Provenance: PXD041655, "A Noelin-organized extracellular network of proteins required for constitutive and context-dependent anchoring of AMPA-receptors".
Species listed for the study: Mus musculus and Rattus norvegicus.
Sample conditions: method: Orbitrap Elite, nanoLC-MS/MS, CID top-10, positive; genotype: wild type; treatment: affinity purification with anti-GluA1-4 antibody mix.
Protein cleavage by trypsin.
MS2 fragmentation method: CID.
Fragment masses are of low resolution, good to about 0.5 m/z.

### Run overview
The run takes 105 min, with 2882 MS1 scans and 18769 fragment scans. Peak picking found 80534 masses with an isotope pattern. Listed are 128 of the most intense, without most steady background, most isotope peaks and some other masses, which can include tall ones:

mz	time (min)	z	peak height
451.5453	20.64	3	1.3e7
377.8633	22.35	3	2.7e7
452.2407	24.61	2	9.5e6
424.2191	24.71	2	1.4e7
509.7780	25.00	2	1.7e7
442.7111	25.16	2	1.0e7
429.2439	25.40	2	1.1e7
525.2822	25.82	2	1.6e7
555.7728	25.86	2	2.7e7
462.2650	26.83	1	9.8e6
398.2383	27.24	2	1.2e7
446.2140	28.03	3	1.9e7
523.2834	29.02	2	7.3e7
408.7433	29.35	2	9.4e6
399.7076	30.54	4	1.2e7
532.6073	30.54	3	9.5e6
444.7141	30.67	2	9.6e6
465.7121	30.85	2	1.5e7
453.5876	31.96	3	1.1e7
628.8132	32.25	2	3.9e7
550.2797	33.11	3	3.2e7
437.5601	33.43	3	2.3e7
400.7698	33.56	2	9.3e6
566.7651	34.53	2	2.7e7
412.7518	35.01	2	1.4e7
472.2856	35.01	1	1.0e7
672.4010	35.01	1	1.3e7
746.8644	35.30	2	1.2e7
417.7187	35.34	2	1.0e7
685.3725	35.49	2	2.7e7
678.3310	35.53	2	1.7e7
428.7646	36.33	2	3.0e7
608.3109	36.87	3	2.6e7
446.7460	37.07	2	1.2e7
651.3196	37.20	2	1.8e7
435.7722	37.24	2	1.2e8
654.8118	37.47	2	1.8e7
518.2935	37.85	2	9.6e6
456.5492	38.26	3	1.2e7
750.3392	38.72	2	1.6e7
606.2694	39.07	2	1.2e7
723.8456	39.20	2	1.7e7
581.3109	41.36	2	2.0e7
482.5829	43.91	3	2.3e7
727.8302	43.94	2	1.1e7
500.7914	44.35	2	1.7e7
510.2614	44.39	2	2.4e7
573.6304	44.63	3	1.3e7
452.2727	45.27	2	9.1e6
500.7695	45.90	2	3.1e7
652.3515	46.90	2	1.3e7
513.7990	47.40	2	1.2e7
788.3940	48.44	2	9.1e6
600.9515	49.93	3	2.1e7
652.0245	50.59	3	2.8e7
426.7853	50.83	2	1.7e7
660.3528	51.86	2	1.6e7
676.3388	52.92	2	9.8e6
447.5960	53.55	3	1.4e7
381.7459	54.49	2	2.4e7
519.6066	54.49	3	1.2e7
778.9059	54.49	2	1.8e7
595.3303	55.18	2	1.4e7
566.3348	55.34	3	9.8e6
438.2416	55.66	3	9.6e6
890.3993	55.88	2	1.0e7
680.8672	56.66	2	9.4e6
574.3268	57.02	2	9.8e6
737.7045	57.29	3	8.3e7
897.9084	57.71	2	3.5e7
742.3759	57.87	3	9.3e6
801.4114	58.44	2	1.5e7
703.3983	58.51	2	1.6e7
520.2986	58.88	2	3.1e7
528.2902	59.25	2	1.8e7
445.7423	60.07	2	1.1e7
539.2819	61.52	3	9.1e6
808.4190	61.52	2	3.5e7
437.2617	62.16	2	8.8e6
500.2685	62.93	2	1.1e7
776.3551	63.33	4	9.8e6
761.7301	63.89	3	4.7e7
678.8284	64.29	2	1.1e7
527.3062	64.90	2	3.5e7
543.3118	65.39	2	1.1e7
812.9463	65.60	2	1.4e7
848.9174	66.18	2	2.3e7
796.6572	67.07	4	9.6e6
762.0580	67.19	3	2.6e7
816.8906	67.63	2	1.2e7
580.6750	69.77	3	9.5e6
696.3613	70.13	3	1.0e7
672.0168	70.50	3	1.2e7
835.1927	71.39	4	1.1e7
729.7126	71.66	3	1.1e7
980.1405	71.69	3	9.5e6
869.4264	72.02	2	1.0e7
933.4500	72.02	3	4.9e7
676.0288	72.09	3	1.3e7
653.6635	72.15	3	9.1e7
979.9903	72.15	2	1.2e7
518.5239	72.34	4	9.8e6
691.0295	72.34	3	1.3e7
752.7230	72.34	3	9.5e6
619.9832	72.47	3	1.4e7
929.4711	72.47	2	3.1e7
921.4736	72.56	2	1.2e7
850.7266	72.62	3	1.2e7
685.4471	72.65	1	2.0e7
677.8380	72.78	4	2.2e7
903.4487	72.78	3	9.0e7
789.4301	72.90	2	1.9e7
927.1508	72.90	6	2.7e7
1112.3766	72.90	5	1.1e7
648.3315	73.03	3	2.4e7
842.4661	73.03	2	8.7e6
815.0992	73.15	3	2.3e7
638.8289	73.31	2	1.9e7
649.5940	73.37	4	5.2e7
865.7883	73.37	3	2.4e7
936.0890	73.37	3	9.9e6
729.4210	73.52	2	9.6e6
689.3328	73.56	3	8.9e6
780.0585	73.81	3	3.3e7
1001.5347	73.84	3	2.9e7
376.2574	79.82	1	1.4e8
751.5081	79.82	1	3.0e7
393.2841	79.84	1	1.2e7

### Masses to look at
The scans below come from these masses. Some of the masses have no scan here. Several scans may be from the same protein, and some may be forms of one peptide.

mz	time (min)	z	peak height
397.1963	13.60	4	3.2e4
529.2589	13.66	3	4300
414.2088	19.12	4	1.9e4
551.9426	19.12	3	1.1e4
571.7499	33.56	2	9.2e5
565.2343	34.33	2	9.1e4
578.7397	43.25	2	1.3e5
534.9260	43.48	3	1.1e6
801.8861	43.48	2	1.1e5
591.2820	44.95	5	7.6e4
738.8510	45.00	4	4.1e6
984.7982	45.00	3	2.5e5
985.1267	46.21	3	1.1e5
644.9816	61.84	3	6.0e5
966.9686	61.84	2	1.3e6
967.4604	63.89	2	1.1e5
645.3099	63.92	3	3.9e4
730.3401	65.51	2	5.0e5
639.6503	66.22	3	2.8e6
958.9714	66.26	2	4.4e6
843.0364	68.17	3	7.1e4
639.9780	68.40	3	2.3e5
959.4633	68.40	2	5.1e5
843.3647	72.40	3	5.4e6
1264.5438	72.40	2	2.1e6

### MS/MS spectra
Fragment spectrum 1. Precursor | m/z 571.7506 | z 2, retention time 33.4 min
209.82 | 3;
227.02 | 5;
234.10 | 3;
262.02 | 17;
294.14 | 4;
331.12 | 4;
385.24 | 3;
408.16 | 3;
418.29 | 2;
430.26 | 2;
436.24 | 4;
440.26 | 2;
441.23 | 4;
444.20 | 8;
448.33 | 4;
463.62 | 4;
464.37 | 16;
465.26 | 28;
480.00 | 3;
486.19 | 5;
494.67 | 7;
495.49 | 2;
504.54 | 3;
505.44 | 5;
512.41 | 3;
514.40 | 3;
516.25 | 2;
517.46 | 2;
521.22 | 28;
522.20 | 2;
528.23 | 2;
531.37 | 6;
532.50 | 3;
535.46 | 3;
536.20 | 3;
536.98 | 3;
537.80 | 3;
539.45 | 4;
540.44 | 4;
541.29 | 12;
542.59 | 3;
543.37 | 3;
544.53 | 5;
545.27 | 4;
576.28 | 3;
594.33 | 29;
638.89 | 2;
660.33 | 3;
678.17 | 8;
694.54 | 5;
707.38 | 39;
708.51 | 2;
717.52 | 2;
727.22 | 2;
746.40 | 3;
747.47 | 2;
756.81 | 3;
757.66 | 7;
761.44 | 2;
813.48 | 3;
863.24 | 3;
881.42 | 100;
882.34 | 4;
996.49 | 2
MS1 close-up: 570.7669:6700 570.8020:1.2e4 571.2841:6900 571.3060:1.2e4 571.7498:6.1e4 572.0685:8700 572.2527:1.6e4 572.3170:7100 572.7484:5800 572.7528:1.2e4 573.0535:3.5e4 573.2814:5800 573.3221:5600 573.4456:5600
Ions assigned: y2 +FK = 294.14 | y4 +GN = 465.26 | y5 +E = 594.33 | y6 +L = 707.38 | y7 +C[Propionamide] = 881.42 | b2 +TC[Carbamidomethyl] = 262.02 | b3 +C[Propionamide] = 436.24 | b5 +LE = 678.17 | b8 +GNF = 996.49 | y5-H2O = 576.28 | b5-H2O = 660.33 | a2 = 234.10 | y8++ or a4 = 521.22 | y6 M+1 = 708.51 | y7 M+1 = 882.34
Proposed peptide: TC[Carbamidomethyl]C[Propionamide]LEGNFK (probable, 90%)
Source protein: Voltage-dependent calcium channel gamma-2 subunit (Cacng2, O88602)

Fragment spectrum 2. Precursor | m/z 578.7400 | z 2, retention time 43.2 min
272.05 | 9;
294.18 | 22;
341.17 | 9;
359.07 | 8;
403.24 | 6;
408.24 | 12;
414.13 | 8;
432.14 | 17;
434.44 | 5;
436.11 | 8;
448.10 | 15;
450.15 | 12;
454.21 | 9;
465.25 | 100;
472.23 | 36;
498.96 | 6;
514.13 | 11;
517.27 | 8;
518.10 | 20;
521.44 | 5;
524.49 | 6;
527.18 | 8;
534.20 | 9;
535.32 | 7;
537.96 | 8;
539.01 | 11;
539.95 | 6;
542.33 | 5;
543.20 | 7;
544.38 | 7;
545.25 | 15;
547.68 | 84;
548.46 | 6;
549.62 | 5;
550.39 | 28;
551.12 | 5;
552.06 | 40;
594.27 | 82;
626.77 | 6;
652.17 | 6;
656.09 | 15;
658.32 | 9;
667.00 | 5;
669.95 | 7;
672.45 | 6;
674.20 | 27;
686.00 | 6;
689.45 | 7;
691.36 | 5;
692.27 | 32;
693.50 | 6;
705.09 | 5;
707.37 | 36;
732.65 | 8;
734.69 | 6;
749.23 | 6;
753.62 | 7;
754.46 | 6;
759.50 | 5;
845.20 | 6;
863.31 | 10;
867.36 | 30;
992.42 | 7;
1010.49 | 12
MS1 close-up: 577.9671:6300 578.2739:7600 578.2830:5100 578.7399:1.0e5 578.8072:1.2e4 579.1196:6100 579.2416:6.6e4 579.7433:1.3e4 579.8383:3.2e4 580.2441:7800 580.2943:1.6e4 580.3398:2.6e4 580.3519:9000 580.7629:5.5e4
Relative to scan 1, the neutral mass is about 13.98 Da heavier. The peaks in common include scan 1's y2, y4, y5 and y6. Shifted by that mass: scan 1's b3 to 450.15, b5 to 692.27.
Ions assigned: y2 +FK = 294.18 | y3 +N = 408.24 | y4 +G = 465.25 | y5 +E = 594.27 | y6 +L = 707.37 | y7 +C[Carbamidomethyl] = 867.36 | b3 +[Formyl]-TC[Carbamidomethyl]C[Carbamidomethyl] = 450.15 | b5 +LE = 692.27 | b6 +G = 749.23 | b7 +N = 863.31 | y6-H2O = 689.45 | b2-H2O = 272.05 | b3-H2O = 432.14 | b4-H2O = 545.25 | b5-H2O = 674.20 | b8-H2O = 992.42 | b8 or y8-NH3 = 1010.49
Proposed peptide: [Formyl]-TC[Carbamidomethyl]C[Carbamidomethyl]LEGNFK (likely, 80%); T[Formyl]C[Carbamidomethyl]C[Carbamidomethyl]LEGNFK (unlikely, 5%)
Source protein: Voltage-dependent calcium channel gamma-2 subunit (Cacng2, O88602)

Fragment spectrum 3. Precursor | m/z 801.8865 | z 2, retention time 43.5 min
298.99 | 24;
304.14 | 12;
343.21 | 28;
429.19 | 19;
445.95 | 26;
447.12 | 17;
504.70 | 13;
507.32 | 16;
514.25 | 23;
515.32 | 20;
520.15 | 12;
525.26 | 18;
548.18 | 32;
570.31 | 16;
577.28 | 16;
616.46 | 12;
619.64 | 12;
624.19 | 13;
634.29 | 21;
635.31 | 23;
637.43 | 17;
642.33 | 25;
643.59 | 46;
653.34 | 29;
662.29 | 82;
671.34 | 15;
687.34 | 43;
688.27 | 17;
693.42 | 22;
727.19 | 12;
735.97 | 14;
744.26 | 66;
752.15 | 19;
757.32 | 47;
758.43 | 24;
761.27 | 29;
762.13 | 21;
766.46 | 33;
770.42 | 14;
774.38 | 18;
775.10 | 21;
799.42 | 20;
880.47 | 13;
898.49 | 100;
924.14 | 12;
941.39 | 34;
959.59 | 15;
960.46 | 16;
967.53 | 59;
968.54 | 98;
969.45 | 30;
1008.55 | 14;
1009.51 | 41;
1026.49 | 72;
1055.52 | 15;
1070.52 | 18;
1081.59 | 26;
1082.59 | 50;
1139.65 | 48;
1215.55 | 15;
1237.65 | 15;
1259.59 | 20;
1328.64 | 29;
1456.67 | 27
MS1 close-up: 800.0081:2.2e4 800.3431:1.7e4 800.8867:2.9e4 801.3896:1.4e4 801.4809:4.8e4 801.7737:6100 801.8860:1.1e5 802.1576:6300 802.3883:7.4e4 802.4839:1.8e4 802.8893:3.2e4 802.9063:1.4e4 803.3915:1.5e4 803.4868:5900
Ions assigned: y4 = 548.18 | y5 +N = 662.29 | y6 +H = 799.42 | y7 +V = 898.49 | y8 +Q = 1026.49 | y9 +L = 1139.65 | y9++ = 570.31 | y12++ +NSF = 744.26 | b5 = 577.28 | b8 +QVH = 941.39 | b9 +N = 1055.52 | b10 +C[Carbamidomethyl] = 1215.55 | b11 +I = 1328.64 | b12 +Q = 1456.67 | y7-H2O = 880.47 | y8-H2O = 1008.55 | y8-NH3 = 1009.51 | y11++ or b6-H2O = 687.34
Proposed peptide: DNSFLQVHNC[Carbamidomethyl]IQK (confident, 99%)
Source protein: Voltage-dependent calcium channel gamma-2 subunit (Cacng2, O88602)

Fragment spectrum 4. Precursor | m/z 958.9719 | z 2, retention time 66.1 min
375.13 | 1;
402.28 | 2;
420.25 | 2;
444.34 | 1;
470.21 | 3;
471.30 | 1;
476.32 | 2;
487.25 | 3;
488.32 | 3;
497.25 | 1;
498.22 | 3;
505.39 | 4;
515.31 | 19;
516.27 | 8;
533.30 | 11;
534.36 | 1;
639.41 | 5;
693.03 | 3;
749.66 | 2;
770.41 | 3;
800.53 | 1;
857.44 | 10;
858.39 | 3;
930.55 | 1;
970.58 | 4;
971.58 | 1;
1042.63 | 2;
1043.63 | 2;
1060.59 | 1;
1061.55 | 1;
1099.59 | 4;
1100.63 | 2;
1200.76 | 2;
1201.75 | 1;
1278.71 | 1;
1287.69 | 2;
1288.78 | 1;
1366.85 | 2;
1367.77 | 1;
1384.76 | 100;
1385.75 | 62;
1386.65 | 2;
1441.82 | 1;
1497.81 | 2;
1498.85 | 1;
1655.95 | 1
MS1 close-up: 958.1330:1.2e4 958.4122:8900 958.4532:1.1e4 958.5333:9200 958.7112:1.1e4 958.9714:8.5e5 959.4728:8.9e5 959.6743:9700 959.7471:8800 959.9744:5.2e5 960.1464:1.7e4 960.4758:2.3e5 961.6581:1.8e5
Ions assigned: y4 = 476.32 | y5 +Y = 639.41 | y6 +M = 770.41 | y7 +S = 857.44 | y8 +I = 970.58 | y9 +E = 1099.59 | y12 +PST = 1384.76 | y12++ = 693.03 | y13++ +L = 749.66 | b4 = 420.25 | b5 +L = 533.30 | b10 = 1060.59 | y12-H2O = 1366.85 | b4-H2O = 402.28 | b5-H2O = 515.31 | a5 = 505.39 | b5 M+1 = 534.36 | y7 M+1 = 858.39 | y8 M+1 = 971.58 | y9 M+1 = 1100.63 | y12 M+1 = 1385.75
Proposed peptide: GFNTLPSTEISMYTLSR (confident, 99%)
Source protein: Voltage-dependent calcium channel gamma-2 subunit (Cacng2, O88602)

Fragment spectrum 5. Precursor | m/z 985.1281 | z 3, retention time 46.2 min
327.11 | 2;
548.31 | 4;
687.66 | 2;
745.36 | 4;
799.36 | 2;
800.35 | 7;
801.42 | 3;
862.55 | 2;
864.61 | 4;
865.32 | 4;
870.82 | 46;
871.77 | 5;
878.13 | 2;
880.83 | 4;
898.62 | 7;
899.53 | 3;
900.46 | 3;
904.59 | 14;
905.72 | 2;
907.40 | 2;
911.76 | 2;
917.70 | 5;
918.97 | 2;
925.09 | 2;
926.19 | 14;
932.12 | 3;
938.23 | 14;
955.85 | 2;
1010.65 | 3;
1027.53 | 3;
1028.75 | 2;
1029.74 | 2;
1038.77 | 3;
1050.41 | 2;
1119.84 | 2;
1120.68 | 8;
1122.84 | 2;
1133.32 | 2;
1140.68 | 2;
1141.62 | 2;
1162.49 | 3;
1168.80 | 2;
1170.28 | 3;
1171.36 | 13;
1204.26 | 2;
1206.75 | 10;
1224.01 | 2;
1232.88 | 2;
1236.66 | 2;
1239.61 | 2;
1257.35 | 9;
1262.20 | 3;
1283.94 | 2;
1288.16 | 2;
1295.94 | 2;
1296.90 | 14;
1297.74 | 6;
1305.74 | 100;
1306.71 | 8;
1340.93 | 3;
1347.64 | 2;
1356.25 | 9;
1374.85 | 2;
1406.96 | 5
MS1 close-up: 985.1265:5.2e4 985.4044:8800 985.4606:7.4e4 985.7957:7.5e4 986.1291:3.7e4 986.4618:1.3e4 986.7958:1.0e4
Ions assigned: y4 = 548.31 | y6 +HN[Deamidated] = 800.35 | y8 +QV = 1027.53 | y9 +L = 1140.68 | y11 +SF = 1374.85 | y15++ = 938.23 | y17++ +NS = 1038.77 | y22+++ = 870.82 | b17++ = 907.40 | y22-NH3++ = 1296.90 | y6 M+1 = 801.42 | y9 M+1 = 1141.62
Proposed peptide: AATTPTATYNSDRDNSFLQVHN[Deamidated]C[Carbamidomethyl]IQK (likely, 65%); AATTPTATYNSDRDNSFLQ[Deamidated]VHNC[Carbamidomethyl]IQK (unlikely, 25%)
Source protein: Voltage-dependent calcium channel gamma-2 subunit (Cacng2, O88602)

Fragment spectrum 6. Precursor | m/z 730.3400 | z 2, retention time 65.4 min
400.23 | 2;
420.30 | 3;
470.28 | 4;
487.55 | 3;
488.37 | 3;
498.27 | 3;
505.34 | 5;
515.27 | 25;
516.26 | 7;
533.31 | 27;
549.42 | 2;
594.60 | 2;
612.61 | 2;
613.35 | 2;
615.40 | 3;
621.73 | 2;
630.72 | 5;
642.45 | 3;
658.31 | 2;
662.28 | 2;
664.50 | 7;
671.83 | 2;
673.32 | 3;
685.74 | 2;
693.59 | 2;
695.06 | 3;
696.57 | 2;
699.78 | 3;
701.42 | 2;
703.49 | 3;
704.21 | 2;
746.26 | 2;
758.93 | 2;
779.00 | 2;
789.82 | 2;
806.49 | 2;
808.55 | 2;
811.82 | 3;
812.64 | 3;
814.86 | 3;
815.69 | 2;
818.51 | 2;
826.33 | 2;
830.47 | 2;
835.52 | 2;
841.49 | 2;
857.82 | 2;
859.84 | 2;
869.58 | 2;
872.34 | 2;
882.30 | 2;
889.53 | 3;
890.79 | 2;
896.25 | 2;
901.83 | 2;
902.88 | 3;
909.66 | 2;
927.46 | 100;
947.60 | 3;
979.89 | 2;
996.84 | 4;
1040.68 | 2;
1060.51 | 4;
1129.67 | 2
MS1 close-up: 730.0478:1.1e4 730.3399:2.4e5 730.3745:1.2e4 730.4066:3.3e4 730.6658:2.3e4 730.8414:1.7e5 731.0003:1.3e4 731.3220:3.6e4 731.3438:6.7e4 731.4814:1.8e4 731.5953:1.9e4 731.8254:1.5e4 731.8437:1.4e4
Relative to scan 4, this peptide measures about 457.26 Da lighter. The peaks in common include scan 4's b4, b5 and b10. Moved by the same mass: scan 4's y9 to 642.45 (y5 here), y12 to 927.46 (y8 here).
Ions assigned: y5 = 642.45 | y7 +ST = 830.47 | y8 +P = 927.46 | y9 +L = 1040.68 | b4 = 420.30 | b5 +L = 533.31 | b9 = 947.60 | b10 +I = 1060.51 | b5-H2O = 515.27 | b6-NH3 = 613.35 | b11-H2O = 1129.67 | a5 = 505.34
Proposed peptide: GFNTLPSTEISMY (confident, 99%)
Source protein: Voltage-dependent calcium channel gamma-2 subunit (Cacng2, O88602)

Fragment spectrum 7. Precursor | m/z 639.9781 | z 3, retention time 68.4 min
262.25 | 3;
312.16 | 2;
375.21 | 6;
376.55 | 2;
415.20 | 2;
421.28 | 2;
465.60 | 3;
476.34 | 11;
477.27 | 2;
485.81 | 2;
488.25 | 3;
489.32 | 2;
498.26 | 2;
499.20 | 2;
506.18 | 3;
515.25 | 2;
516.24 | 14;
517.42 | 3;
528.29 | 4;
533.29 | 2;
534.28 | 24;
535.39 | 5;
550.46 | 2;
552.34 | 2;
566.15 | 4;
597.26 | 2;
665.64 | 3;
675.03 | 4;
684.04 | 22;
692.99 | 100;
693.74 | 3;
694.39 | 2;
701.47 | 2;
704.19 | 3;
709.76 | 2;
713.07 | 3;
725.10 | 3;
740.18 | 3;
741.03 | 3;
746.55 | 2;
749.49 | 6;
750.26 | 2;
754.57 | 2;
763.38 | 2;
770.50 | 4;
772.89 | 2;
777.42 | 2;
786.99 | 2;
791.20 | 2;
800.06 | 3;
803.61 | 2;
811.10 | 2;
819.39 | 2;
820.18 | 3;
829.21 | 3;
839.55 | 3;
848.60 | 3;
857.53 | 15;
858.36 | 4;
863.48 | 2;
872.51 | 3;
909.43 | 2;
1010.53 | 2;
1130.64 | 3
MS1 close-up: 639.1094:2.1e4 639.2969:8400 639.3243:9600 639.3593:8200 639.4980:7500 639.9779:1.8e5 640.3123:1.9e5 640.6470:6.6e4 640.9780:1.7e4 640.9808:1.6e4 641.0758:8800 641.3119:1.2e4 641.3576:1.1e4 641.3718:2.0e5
Relative to scan 4, this peptide measures about 0.98 Da heavier. The peaks in common include scan 4's y4, y6, y7, y12++ and y13++.
Ions assigned: y2 +SR = 262.25 | y3 +L = 375.21 | y4 +T = 476.34 | y6 +MY = 770.50 | y7 +S = 857.53 | y12++ = 692.99 | y13++ +L = 749.49 | y14++ +T = 800.06 | b4 = 421.28 | b5 +L = 534.28 | b16++ = 872.51 | y7-H2O = 839.55 | y12-H2O++ = 684.04 | b5-H2O = 516.24 | b11-H2O = 1130.64 | b16-H2O++ = 863.48 | y4 M+1 = 477.27 | b5-H2O M+1 = 517.42 | b5 M+1 = 535.39 | y7 M+1 = 858.36
Proposed peptide: GFN[Deamidated]TLPSTEISMYTLSR (probable, 95%)
Source protein: Voltage-dependent calcium channel gamma-2 subunit (Cacng2, O88602)

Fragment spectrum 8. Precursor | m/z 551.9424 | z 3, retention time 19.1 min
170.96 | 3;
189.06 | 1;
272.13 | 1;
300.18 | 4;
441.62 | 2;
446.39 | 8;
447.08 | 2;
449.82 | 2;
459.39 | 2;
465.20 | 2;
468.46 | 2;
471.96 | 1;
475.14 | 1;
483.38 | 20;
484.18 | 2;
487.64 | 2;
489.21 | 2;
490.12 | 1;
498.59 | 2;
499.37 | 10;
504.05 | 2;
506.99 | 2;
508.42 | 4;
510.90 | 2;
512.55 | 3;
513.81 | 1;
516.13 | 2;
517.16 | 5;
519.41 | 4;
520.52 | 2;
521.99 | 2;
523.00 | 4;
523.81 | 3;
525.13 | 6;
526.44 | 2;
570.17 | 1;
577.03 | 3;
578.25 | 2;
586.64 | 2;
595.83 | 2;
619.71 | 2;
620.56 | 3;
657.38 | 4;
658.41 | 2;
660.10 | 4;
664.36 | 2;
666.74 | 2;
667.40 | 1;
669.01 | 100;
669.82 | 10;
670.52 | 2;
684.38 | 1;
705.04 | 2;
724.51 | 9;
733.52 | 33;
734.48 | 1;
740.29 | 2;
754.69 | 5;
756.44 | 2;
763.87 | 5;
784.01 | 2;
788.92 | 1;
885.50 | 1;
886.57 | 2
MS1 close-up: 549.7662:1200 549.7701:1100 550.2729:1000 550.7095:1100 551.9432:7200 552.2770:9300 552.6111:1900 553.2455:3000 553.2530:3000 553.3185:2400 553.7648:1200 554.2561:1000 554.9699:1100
Ions assigned: y7 = 657.38 | y10++ +SRD = 508.42 | y11++ +H = 577.03 | y12++ +S = 620.56 | y13++ +P = 669.01 | y13+++ = 446.39 | y14++ +E = 733.52 | b14++ = 705.04 | y14-H2O++ = 724.51 | y14-H2O+++ = 483.38 | b3-H2O = 300.18 | y5 or b9++ = 499.37 | y7 M+1 = 658.41
Proposed peptide: STEPSHSRDASPVGVK (confident, 99%)
Source protein: Voltage-dependent calcium channel gamma-2 subunit (Cacng2, O88602)

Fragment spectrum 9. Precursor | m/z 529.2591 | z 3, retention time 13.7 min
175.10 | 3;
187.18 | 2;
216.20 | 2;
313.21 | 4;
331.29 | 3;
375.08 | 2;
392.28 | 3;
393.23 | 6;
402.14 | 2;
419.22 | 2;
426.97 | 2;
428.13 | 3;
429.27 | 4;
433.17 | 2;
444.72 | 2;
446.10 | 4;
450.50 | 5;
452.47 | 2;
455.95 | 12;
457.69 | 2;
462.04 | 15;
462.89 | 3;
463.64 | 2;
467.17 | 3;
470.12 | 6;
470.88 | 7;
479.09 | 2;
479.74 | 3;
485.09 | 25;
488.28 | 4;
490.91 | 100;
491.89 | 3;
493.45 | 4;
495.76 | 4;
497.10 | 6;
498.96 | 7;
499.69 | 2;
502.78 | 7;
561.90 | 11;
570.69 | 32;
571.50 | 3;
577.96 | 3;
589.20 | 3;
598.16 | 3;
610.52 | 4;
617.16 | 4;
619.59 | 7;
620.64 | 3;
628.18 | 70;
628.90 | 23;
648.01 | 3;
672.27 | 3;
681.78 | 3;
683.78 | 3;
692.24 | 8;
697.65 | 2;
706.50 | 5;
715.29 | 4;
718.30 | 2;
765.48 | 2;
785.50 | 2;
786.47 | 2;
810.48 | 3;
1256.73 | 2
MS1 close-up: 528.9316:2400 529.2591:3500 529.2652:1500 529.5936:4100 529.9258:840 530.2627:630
Ions assigned: y8++ = 470.88 | y10++ +SL = 570.69 | y13+++ +SKD = 490.91 | b4 = 446.10 | b7++ +SLH = 392.28 | b13++ = 706.50 | y7-H2O = 785.50 | y10-H2O++ = 561.90 | y12-H2O+++ = 455.95 | y12+++ or y8-H2O++ = 462.04 | b9++ or y13-H2O+++ = 485.09 | y11++ or b12++ = 628.18
Proposed peptide: DSKDSLHAN[Deamidated]TANRR (probable, 85%); DSKDSLHANTAN[Deamidated]RR (unlikely, 10%)
Source protein: Voltage-dependent calcium channel gamma-2 subunit (Cacng2, O88602)

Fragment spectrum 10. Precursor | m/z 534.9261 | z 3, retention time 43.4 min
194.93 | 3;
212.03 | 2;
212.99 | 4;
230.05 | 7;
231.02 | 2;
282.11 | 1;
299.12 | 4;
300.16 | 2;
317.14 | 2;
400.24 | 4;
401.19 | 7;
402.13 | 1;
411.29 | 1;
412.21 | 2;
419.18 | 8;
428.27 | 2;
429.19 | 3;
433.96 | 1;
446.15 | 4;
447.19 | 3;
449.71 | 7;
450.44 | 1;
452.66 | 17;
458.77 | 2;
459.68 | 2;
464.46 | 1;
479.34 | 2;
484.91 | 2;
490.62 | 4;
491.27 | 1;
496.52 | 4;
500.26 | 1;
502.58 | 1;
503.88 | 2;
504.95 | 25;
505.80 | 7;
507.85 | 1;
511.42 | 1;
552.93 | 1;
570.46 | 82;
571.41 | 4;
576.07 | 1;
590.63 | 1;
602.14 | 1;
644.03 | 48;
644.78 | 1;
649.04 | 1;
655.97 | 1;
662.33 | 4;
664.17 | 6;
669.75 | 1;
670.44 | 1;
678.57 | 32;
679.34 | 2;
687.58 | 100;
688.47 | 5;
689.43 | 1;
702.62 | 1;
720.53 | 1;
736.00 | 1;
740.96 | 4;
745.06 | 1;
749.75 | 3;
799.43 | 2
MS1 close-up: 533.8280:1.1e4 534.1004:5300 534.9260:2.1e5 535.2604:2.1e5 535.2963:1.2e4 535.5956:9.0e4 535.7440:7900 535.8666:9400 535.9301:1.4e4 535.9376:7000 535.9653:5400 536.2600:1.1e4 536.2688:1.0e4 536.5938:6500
Same neutral mass as scan 3, at another charge and at about the same time. Recurring here: scan 3's y5, y6 and y9++.
Ions assigned: y5 = 662.33 | y6 +H = 799.43 | y6++ = 400.24 | y7++ +V = 449.71 | y9++ +LQ = 570.46 | y10++ +F = 644.03 | y11++ +S = 687.58 | b2 +DN = 230.05 | y8-H2O++ = 504.95 | y11-H2O++ = 678.57 | y11-H2O+++ = 452.66 | b2-H2O = 212.03 | b2-NH3 = 212.99 | b3-H2O = 299.12 | b4-H2O = 446.15
Proposed peptide: DNSFLQVHNC[Carbamidomethyl]IQK (confident, 99%)
Source protein: Voltage-dependent calcium channel gamma-2 subunit (Cacng2, O88602)

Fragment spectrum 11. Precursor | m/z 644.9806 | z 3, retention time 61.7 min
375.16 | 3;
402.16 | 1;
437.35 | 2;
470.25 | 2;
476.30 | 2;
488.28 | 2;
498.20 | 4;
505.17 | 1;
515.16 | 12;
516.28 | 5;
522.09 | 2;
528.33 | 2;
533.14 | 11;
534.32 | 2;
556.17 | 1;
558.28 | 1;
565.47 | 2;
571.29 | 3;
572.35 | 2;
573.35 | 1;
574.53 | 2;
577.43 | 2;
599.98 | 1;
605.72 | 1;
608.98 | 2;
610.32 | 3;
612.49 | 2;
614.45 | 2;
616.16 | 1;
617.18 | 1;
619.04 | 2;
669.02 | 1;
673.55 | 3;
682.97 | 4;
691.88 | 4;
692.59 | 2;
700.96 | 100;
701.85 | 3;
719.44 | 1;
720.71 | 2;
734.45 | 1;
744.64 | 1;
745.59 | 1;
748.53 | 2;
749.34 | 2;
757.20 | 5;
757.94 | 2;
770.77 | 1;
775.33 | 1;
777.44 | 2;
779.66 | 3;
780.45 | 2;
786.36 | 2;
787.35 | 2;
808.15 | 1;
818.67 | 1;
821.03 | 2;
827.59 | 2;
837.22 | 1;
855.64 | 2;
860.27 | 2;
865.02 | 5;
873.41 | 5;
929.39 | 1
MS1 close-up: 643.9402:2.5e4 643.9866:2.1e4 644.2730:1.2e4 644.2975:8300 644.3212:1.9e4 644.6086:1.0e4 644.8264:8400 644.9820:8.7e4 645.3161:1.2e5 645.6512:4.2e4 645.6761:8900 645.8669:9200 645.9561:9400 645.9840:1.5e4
Relative to scan 4, this peptide measures about 15.99 Da heavier. Recurring here: scan 4's b5 and y4. Moved by the same mass, divided by the ion's charge: that scan's y6 to 786.36, y7 to 873.41, y12++ to 700.96.
Ions assigned: y3 +LSR = 375.16 | y4 +T = 476.30 | y6 +M[Oxidation]Y = 786.36 | y7 +S = 873.41 | y12++ = 700.96 | y15++ +NTL = 865.02 | b5 = 533.14 | b5-H2O = 515.16 | b5 M+1 = 534.32
Proposed peptide: GFNTLPSTEISM[Oxidation]YTLSR (confident, 99%)
Source protein: Voltage-dependent calcium channel gamma-2 subunit (Cacng2, O88602)

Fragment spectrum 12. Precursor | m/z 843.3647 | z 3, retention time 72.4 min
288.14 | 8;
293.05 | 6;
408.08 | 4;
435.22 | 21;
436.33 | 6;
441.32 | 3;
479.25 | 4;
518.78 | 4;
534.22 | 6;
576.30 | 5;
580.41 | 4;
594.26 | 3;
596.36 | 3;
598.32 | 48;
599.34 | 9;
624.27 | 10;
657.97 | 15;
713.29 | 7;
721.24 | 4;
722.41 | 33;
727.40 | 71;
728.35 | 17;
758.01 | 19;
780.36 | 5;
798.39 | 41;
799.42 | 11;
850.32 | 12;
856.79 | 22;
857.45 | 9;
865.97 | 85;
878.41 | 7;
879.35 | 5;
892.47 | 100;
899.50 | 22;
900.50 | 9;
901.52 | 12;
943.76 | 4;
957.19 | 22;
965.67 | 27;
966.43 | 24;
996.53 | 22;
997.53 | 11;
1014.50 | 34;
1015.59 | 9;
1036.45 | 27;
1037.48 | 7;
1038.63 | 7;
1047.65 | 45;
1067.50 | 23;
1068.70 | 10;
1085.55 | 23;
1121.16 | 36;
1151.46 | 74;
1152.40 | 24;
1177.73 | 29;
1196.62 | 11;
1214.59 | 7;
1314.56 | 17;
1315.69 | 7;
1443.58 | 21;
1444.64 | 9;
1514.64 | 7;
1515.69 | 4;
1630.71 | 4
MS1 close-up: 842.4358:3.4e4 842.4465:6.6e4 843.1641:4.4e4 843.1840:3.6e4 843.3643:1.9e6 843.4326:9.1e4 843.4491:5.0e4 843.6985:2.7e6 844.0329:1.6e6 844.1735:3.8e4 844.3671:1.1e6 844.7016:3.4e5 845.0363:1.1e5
Ions assigned: y2 +LR = 288.14 | y3 +F = 435.22 | y4 +Y = 598.32 | y5 +E = 727.40 | y6 +A = 798.39 | y7 +T = 899.50 | y8 +D = 1014.50 | y9 +A = 1085.55 | y10 +E = 1214.59 | b5 = 624.27 | b6 +P = 721.24 | b7 +E = 850.32 | b9 +DA = 1036.45 | b9++ = 518.78 | b10 +D = 1151.46 | b10++ = 576.30 | b11 +Y = 1314.56 | b11++ = 657.97 | b12 +E = 1443.58 | b12++ = 722.41 | b13 +A = 1514.64 | b13++ = 758.01 | b15++ +DT = 865.97 | b16++ +A = 901.52 | b18++ +EY = 1047.65 | b19++ +F = 1121.16 | b20++ +L = 1177.73 | y4-H2O = 580.41 | y6-H2O = 780.36 | y8-H2O = 996.53 | y9-H2O = 1067.50 | b12-H2O++ = 713.29 | b15-H2O++ = 856.79 | b16-H2O++ = 892.47 | b18-H2O++ = 1038.63 | a5 = 596.36 | y3 M+1 = 436.33 | y4 M+1 = 599.34 | y5 M+1 = 728.35 | y6 M+1 = 799.42 | y7 M+1 = 900.50 | y8-H2O M+1 = 997.53 | y8 M+1 = 1015.59 | b9 M+1 = 1037.48 | b11 M+1 = 1315.69 | b12 M+1 = 1444.64 | b13 M+1 = 1515.69
Proposed peptide: [Gln->pyro-Glu]-QIDHFPEDADYEADTAEYFLR (confident, 99%)
Source protein: Voltage-dependent calcium channel gamma-2 subunit (Cacng2, O88602)

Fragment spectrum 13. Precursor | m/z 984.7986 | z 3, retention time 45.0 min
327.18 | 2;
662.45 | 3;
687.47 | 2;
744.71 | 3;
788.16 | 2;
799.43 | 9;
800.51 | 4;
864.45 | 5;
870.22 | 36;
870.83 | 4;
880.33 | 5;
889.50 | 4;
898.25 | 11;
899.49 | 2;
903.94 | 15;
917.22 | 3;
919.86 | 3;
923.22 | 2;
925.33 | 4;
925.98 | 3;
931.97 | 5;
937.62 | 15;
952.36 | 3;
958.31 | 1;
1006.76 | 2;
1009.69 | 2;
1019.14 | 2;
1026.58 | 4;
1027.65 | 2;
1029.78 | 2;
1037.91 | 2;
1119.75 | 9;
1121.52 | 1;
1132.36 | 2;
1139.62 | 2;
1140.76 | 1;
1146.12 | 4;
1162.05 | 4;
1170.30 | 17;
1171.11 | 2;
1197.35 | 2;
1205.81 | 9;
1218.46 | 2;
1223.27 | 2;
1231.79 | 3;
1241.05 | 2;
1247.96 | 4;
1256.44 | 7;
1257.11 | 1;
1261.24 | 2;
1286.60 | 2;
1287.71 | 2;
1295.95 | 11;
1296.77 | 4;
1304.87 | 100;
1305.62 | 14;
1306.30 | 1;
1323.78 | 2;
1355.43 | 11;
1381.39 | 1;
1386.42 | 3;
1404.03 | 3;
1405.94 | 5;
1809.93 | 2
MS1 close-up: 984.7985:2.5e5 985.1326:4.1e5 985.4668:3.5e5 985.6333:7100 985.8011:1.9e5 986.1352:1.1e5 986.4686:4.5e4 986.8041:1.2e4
Relative to scan 3, this peptide measures about 1349.62 Da heavier. The peaks in common include scan 3's y5, y6, y8 and y12++.
Ions assigned: y5 = 662.45 | y6 +H = 799.43 | y8 +QV = 1026.58 | y12++ = 744.71 | y17++ = 1037.91 | y18++ +Y = 1119.75 | y19++ +T = 1170.30 | y20++ +A = 1205.81 | y21++ +T = 1256.44 | y22++ +P = 1304.87 | y22+++ = 870.22 | y23++ +T = 1355.43 | y23+++ = 903.94 | y24++ +T = 1405.94 | b21++ = 1146.12 | b25++ = 1404.03 | y15++ or y24+++ = 937.62 | y22-H2O++ or y22-NH3++ = 1295.95 | y6 M+1 = 800.51 | y8 M+1 = 1027.65
Proposed peptide: AATTPTATYNSDRDNSFLQVHNC[Carbamidomethyl]IQK (confident, 99%)
Source protein: Voltage-dependent calcium channel gamma-2 subunit (Cacng2, O88602)

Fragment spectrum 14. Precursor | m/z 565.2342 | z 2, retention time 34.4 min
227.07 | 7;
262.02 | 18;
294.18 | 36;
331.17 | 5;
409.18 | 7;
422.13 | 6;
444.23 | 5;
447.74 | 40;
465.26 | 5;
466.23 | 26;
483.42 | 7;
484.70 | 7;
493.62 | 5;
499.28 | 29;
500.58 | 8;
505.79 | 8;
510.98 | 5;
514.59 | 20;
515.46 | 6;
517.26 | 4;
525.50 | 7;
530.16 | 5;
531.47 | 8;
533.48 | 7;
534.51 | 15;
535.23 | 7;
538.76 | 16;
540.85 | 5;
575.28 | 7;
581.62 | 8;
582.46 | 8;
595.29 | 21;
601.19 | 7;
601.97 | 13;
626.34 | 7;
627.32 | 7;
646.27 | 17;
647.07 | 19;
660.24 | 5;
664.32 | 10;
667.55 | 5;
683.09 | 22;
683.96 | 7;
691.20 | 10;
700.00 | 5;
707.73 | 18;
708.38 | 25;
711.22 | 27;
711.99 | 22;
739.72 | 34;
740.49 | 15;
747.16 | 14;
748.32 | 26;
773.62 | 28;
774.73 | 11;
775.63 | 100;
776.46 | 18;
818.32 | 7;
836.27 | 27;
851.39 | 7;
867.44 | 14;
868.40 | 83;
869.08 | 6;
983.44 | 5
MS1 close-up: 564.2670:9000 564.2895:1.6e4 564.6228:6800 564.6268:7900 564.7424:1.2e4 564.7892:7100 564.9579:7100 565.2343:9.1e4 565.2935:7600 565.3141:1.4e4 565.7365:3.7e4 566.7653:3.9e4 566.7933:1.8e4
Against scan 1, this peptide measures about 13.03 Da lighter. Recurring here: that scan's b2 and y2. Shifted by that mass: that scan's b8 to 983.44, y7 to 868.40.
Ions assigned: y2 +FK = 294.18 | y3 +N[Deamidated] = 409.18 | y4 +G = 466.23 | y5 +E = 595.29 | y6 +L = 708.38 | y7 +C[Carbamidomethyl] = 868.40 | b2 +TC[Carbamidomethyl] = 262.02 | b3 +C[Carbamidomethyl] = 422.13 | b4 +L = 535.23 | b5 +E = 664.32 | b7 +GN[Deamidated] = 836.27 | b8 +F = 983.44 | y7-NH3 = 851.39 | b4-H2O = 517.26 | b5-H2O = 646.27 | b7-H2O = 818.32
Proposed peptide: TC[Carbamidomethyl]C[Carbamidomethyl]LEGN[Deamidated]FK (confident, 99%)
Source protein: Voltage-dependent calcium channel gamma-2 subunit (Cacng2, O88602)

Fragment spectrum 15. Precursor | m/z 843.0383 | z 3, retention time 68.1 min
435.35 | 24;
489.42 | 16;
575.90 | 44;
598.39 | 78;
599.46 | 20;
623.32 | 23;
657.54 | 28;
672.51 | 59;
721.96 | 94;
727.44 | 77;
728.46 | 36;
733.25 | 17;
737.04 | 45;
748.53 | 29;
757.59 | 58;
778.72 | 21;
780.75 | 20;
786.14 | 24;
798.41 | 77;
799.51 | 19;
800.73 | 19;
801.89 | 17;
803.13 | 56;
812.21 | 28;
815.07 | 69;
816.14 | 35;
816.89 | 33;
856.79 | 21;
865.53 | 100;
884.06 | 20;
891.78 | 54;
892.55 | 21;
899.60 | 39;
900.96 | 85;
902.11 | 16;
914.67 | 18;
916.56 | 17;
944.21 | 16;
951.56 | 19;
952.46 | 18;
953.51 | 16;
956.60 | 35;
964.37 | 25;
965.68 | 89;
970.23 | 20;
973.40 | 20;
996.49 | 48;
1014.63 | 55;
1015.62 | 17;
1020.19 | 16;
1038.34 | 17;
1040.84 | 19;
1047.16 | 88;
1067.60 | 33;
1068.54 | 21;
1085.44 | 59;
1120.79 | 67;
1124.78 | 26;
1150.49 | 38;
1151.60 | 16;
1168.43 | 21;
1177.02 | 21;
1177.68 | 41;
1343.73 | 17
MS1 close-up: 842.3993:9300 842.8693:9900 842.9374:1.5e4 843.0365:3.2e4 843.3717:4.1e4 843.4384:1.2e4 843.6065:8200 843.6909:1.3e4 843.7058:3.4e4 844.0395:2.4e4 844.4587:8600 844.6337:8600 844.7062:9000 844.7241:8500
Ions assigned: y3 +FLR = 435.35 | y4 +Y = 598.39 | y5 +E = 727.44 | y6 +A = 798.41 | y7 +T = 899.60 | y8 +D = 1014.63 | y9 +A = 1085.44 | b5 = 623.32 | b8 +PED = 964.37 | b10 +AD = 1150.49 | b10++ = 575.90 | b11++ +Y = 657.54 | b12++ +E = 721.96 | b13++ +A = 757.59 | b14++ +D = 815.07 | b15++ +T = 865.53 | b16++ +A = 900.96 | b17++ +E = 965.68 | b18++ +Y = 1047.16 | b19++ +F = 1120.79 | b20++ +L = 1177.02 | b13-H2O++ = 748.53 | y4 M+1 = 599.46 | y5 M+1 = 728.46 | y6 M+1 = 799.51 | y8 M+1 = 1015.62 | b10 M+1 = 1151.60
Proposed peptide: QID[Dehydrated]HFPEDADYEADTAEYFLR (unlikely, 30%); QIDHFPED[Dehydrated]ADYEADTAEYFLR (unlikely, 20%); QIDHFPE[Dehydrated]DADYEADTAEYFLR (unlikely, 15%); QIDHFPEDAD[Dehydrated]YEADTAEYFLR (unlikely, 10%)
Source protein: Voltage-dependent calcium channel gamma-2 subunit (Cacng2, O88602), if the peptide is right

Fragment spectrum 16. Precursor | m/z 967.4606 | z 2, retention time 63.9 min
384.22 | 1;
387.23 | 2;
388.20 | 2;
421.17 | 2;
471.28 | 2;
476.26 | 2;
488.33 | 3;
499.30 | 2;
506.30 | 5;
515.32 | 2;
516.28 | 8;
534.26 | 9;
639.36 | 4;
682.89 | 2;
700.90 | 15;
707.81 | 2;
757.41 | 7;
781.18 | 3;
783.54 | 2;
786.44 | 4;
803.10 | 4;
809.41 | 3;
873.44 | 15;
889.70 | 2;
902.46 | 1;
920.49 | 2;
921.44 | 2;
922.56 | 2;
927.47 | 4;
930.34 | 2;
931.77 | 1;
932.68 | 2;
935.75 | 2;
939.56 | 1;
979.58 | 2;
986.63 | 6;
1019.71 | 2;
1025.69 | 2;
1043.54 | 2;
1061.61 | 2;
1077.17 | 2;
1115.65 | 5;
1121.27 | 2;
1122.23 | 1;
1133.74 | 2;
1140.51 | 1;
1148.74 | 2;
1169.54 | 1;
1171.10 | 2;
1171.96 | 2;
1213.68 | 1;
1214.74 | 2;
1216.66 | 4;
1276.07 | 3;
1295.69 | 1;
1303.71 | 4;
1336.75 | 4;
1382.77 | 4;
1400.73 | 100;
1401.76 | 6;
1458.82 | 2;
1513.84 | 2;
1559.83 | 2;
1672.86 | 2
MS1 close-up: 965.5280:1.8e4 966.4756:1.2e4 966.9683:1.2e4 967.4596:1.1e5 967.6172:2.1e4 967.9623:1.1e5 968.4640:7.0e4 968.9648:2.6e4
Compared with scan 11, the neutral mass is about 0.99 Da heavier. Shared peaks include scan 11's y4, y6, y7 and y12++.
Ions assigned: y4 = 476.26 | y5 +Y = 639.36 | y6 +M[Oxidation] = 786.44 | y7 +S = 873.44 | y8 +I = 986.63 | y9 +E = 1115.65 | y10 +T = 1216.66 | y11 +S = 1303.71 | y12 +P = 1400.73 | y12++ = 700.90 | y13 +L = 1513.84 | y13++ = 757.41 | b4 = 421.17 | b5 +L = 534.26 | b10 = 1061.61 | b11 +S = 1148.74 | b13 +M[Oxidation]Y = 1458.82 | b15 +TL = 1672.86 | y12-H2O = 1382.77 | b5-H2O = 516.28 | a5 = 506.30 | y12 M+1 = 1401.76
Proposed peptide: GFN[Deamidated]TLPSTEISM[Oxidation]YTLSR (probable, 95%)
Source protein: Voltage-dependent calcium channel gamma-2 subunit (Cacng2, O88602)

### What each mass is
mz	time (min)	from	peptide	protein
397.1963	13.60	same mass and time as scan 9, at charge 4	DSKDSLHAN[Deamidated]TANRR (site uncertain)	Cacng2
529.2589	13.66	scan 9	DSKDSLHAN[Deamidated]TANRR (site uncertain)	Cacng2
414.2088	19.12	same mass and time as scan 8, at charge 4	STEPSHSRDASPVGVK	Cacng2
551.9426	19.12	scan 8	STEPSHSRDASPVGVK	Cacng2
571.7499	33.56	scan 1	TC[Carbamidomethyl]C[Propionamide]LEGNFK	Cacng2
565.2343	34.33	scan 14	TC[Carbamidomethyl]C[Carbamidomethyl]LEGN[Deamidated]FK	Cacng2
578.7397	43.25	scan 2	[Formyl]-TC[Carbamidomethyl]C[Carbamidomethyl]LEGNFK (site uncertain)	Cacng2
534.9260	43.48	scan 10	DNSFLQVHNC[Carbamidomethyl]IQK	Cacng2
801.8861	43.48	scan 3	DNSFLQVHNC[Carbamidomethyl]IQK	Cacng2
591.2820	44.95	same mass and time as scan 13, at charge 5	AATTPTATYNSDRDNSFLQVHNC[Carbamidomethyl]IQK	Cacng2
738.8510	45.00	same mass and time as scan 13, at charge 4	AATTPTATYNSDRDNSFLQVHNC[Carbamidomethyl]IQK	Cacng2
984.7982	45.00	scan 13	AATTPTATYNSDRDNSFLQVHNC[Carbamidomethyl]IQK	Cacng2
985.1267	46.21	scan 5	AATTPTATYNSDRDNSFLQVHN[Deamidated]C[Carbamidomethyl]IQK (site uncertain)	Cacng2
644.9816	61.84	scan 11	GFNTLPSTEISM[Oxidation]YTLSR	Cacng2
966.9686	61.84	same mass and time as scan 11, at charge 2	GFNTLPSTEISM[Oxidation]YTLSR	Cacng2
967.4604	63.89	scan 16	GFN[Deamidated]TLPSTEISM[Oxidation]YTLSR	Cacng2
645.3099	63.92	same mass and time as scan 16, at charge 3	GFN[Deamidated]TLPSTEISM[Oxidation]YTLSR	Cacng2
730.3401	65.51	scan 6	GFNTLPSTEISMY	Cacng2
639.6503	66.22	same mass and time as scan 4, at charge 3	GFNTLPSTEISMYTLSR	Cacng2
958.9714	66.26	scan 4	GFNTLPSTEISMYTLSR	Cacng2
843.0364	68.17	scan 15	QID[Dehydrated]HFPEDADYEADTAEYFLR (only a guess)	Cacng2, if the peptide is right
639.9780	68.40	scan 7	GFN[Deamidated]TLPSTEISMYTLSR	Cacng2
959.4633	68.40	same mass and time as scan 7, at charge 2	GFN[Deamidated]TLPSTEISMYTLSR	Cacng2
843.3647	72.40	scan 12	[Gln->pyro-Glu]-QIDHFPEDADYEADTAEYFLR	Cacng2
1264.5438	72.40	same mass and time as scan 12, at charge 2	[Gln->pyro-Glu]-QIDHFPEDADYEADTAEYFLR	Cacng2

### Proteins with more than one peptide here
- Scans 1, 2, 3, 4, 5, 6, 7, 8, 9, 10, 11, 12, 13, 14 and 16: 8 peptides of Voltage-dependent calcium channel gamma-2 subunit (Cacng2, O88602). These scans cover residues 66-74, 79-99, 243-275 and 280-319 of its 323 residues. Scan 15 may belong here too.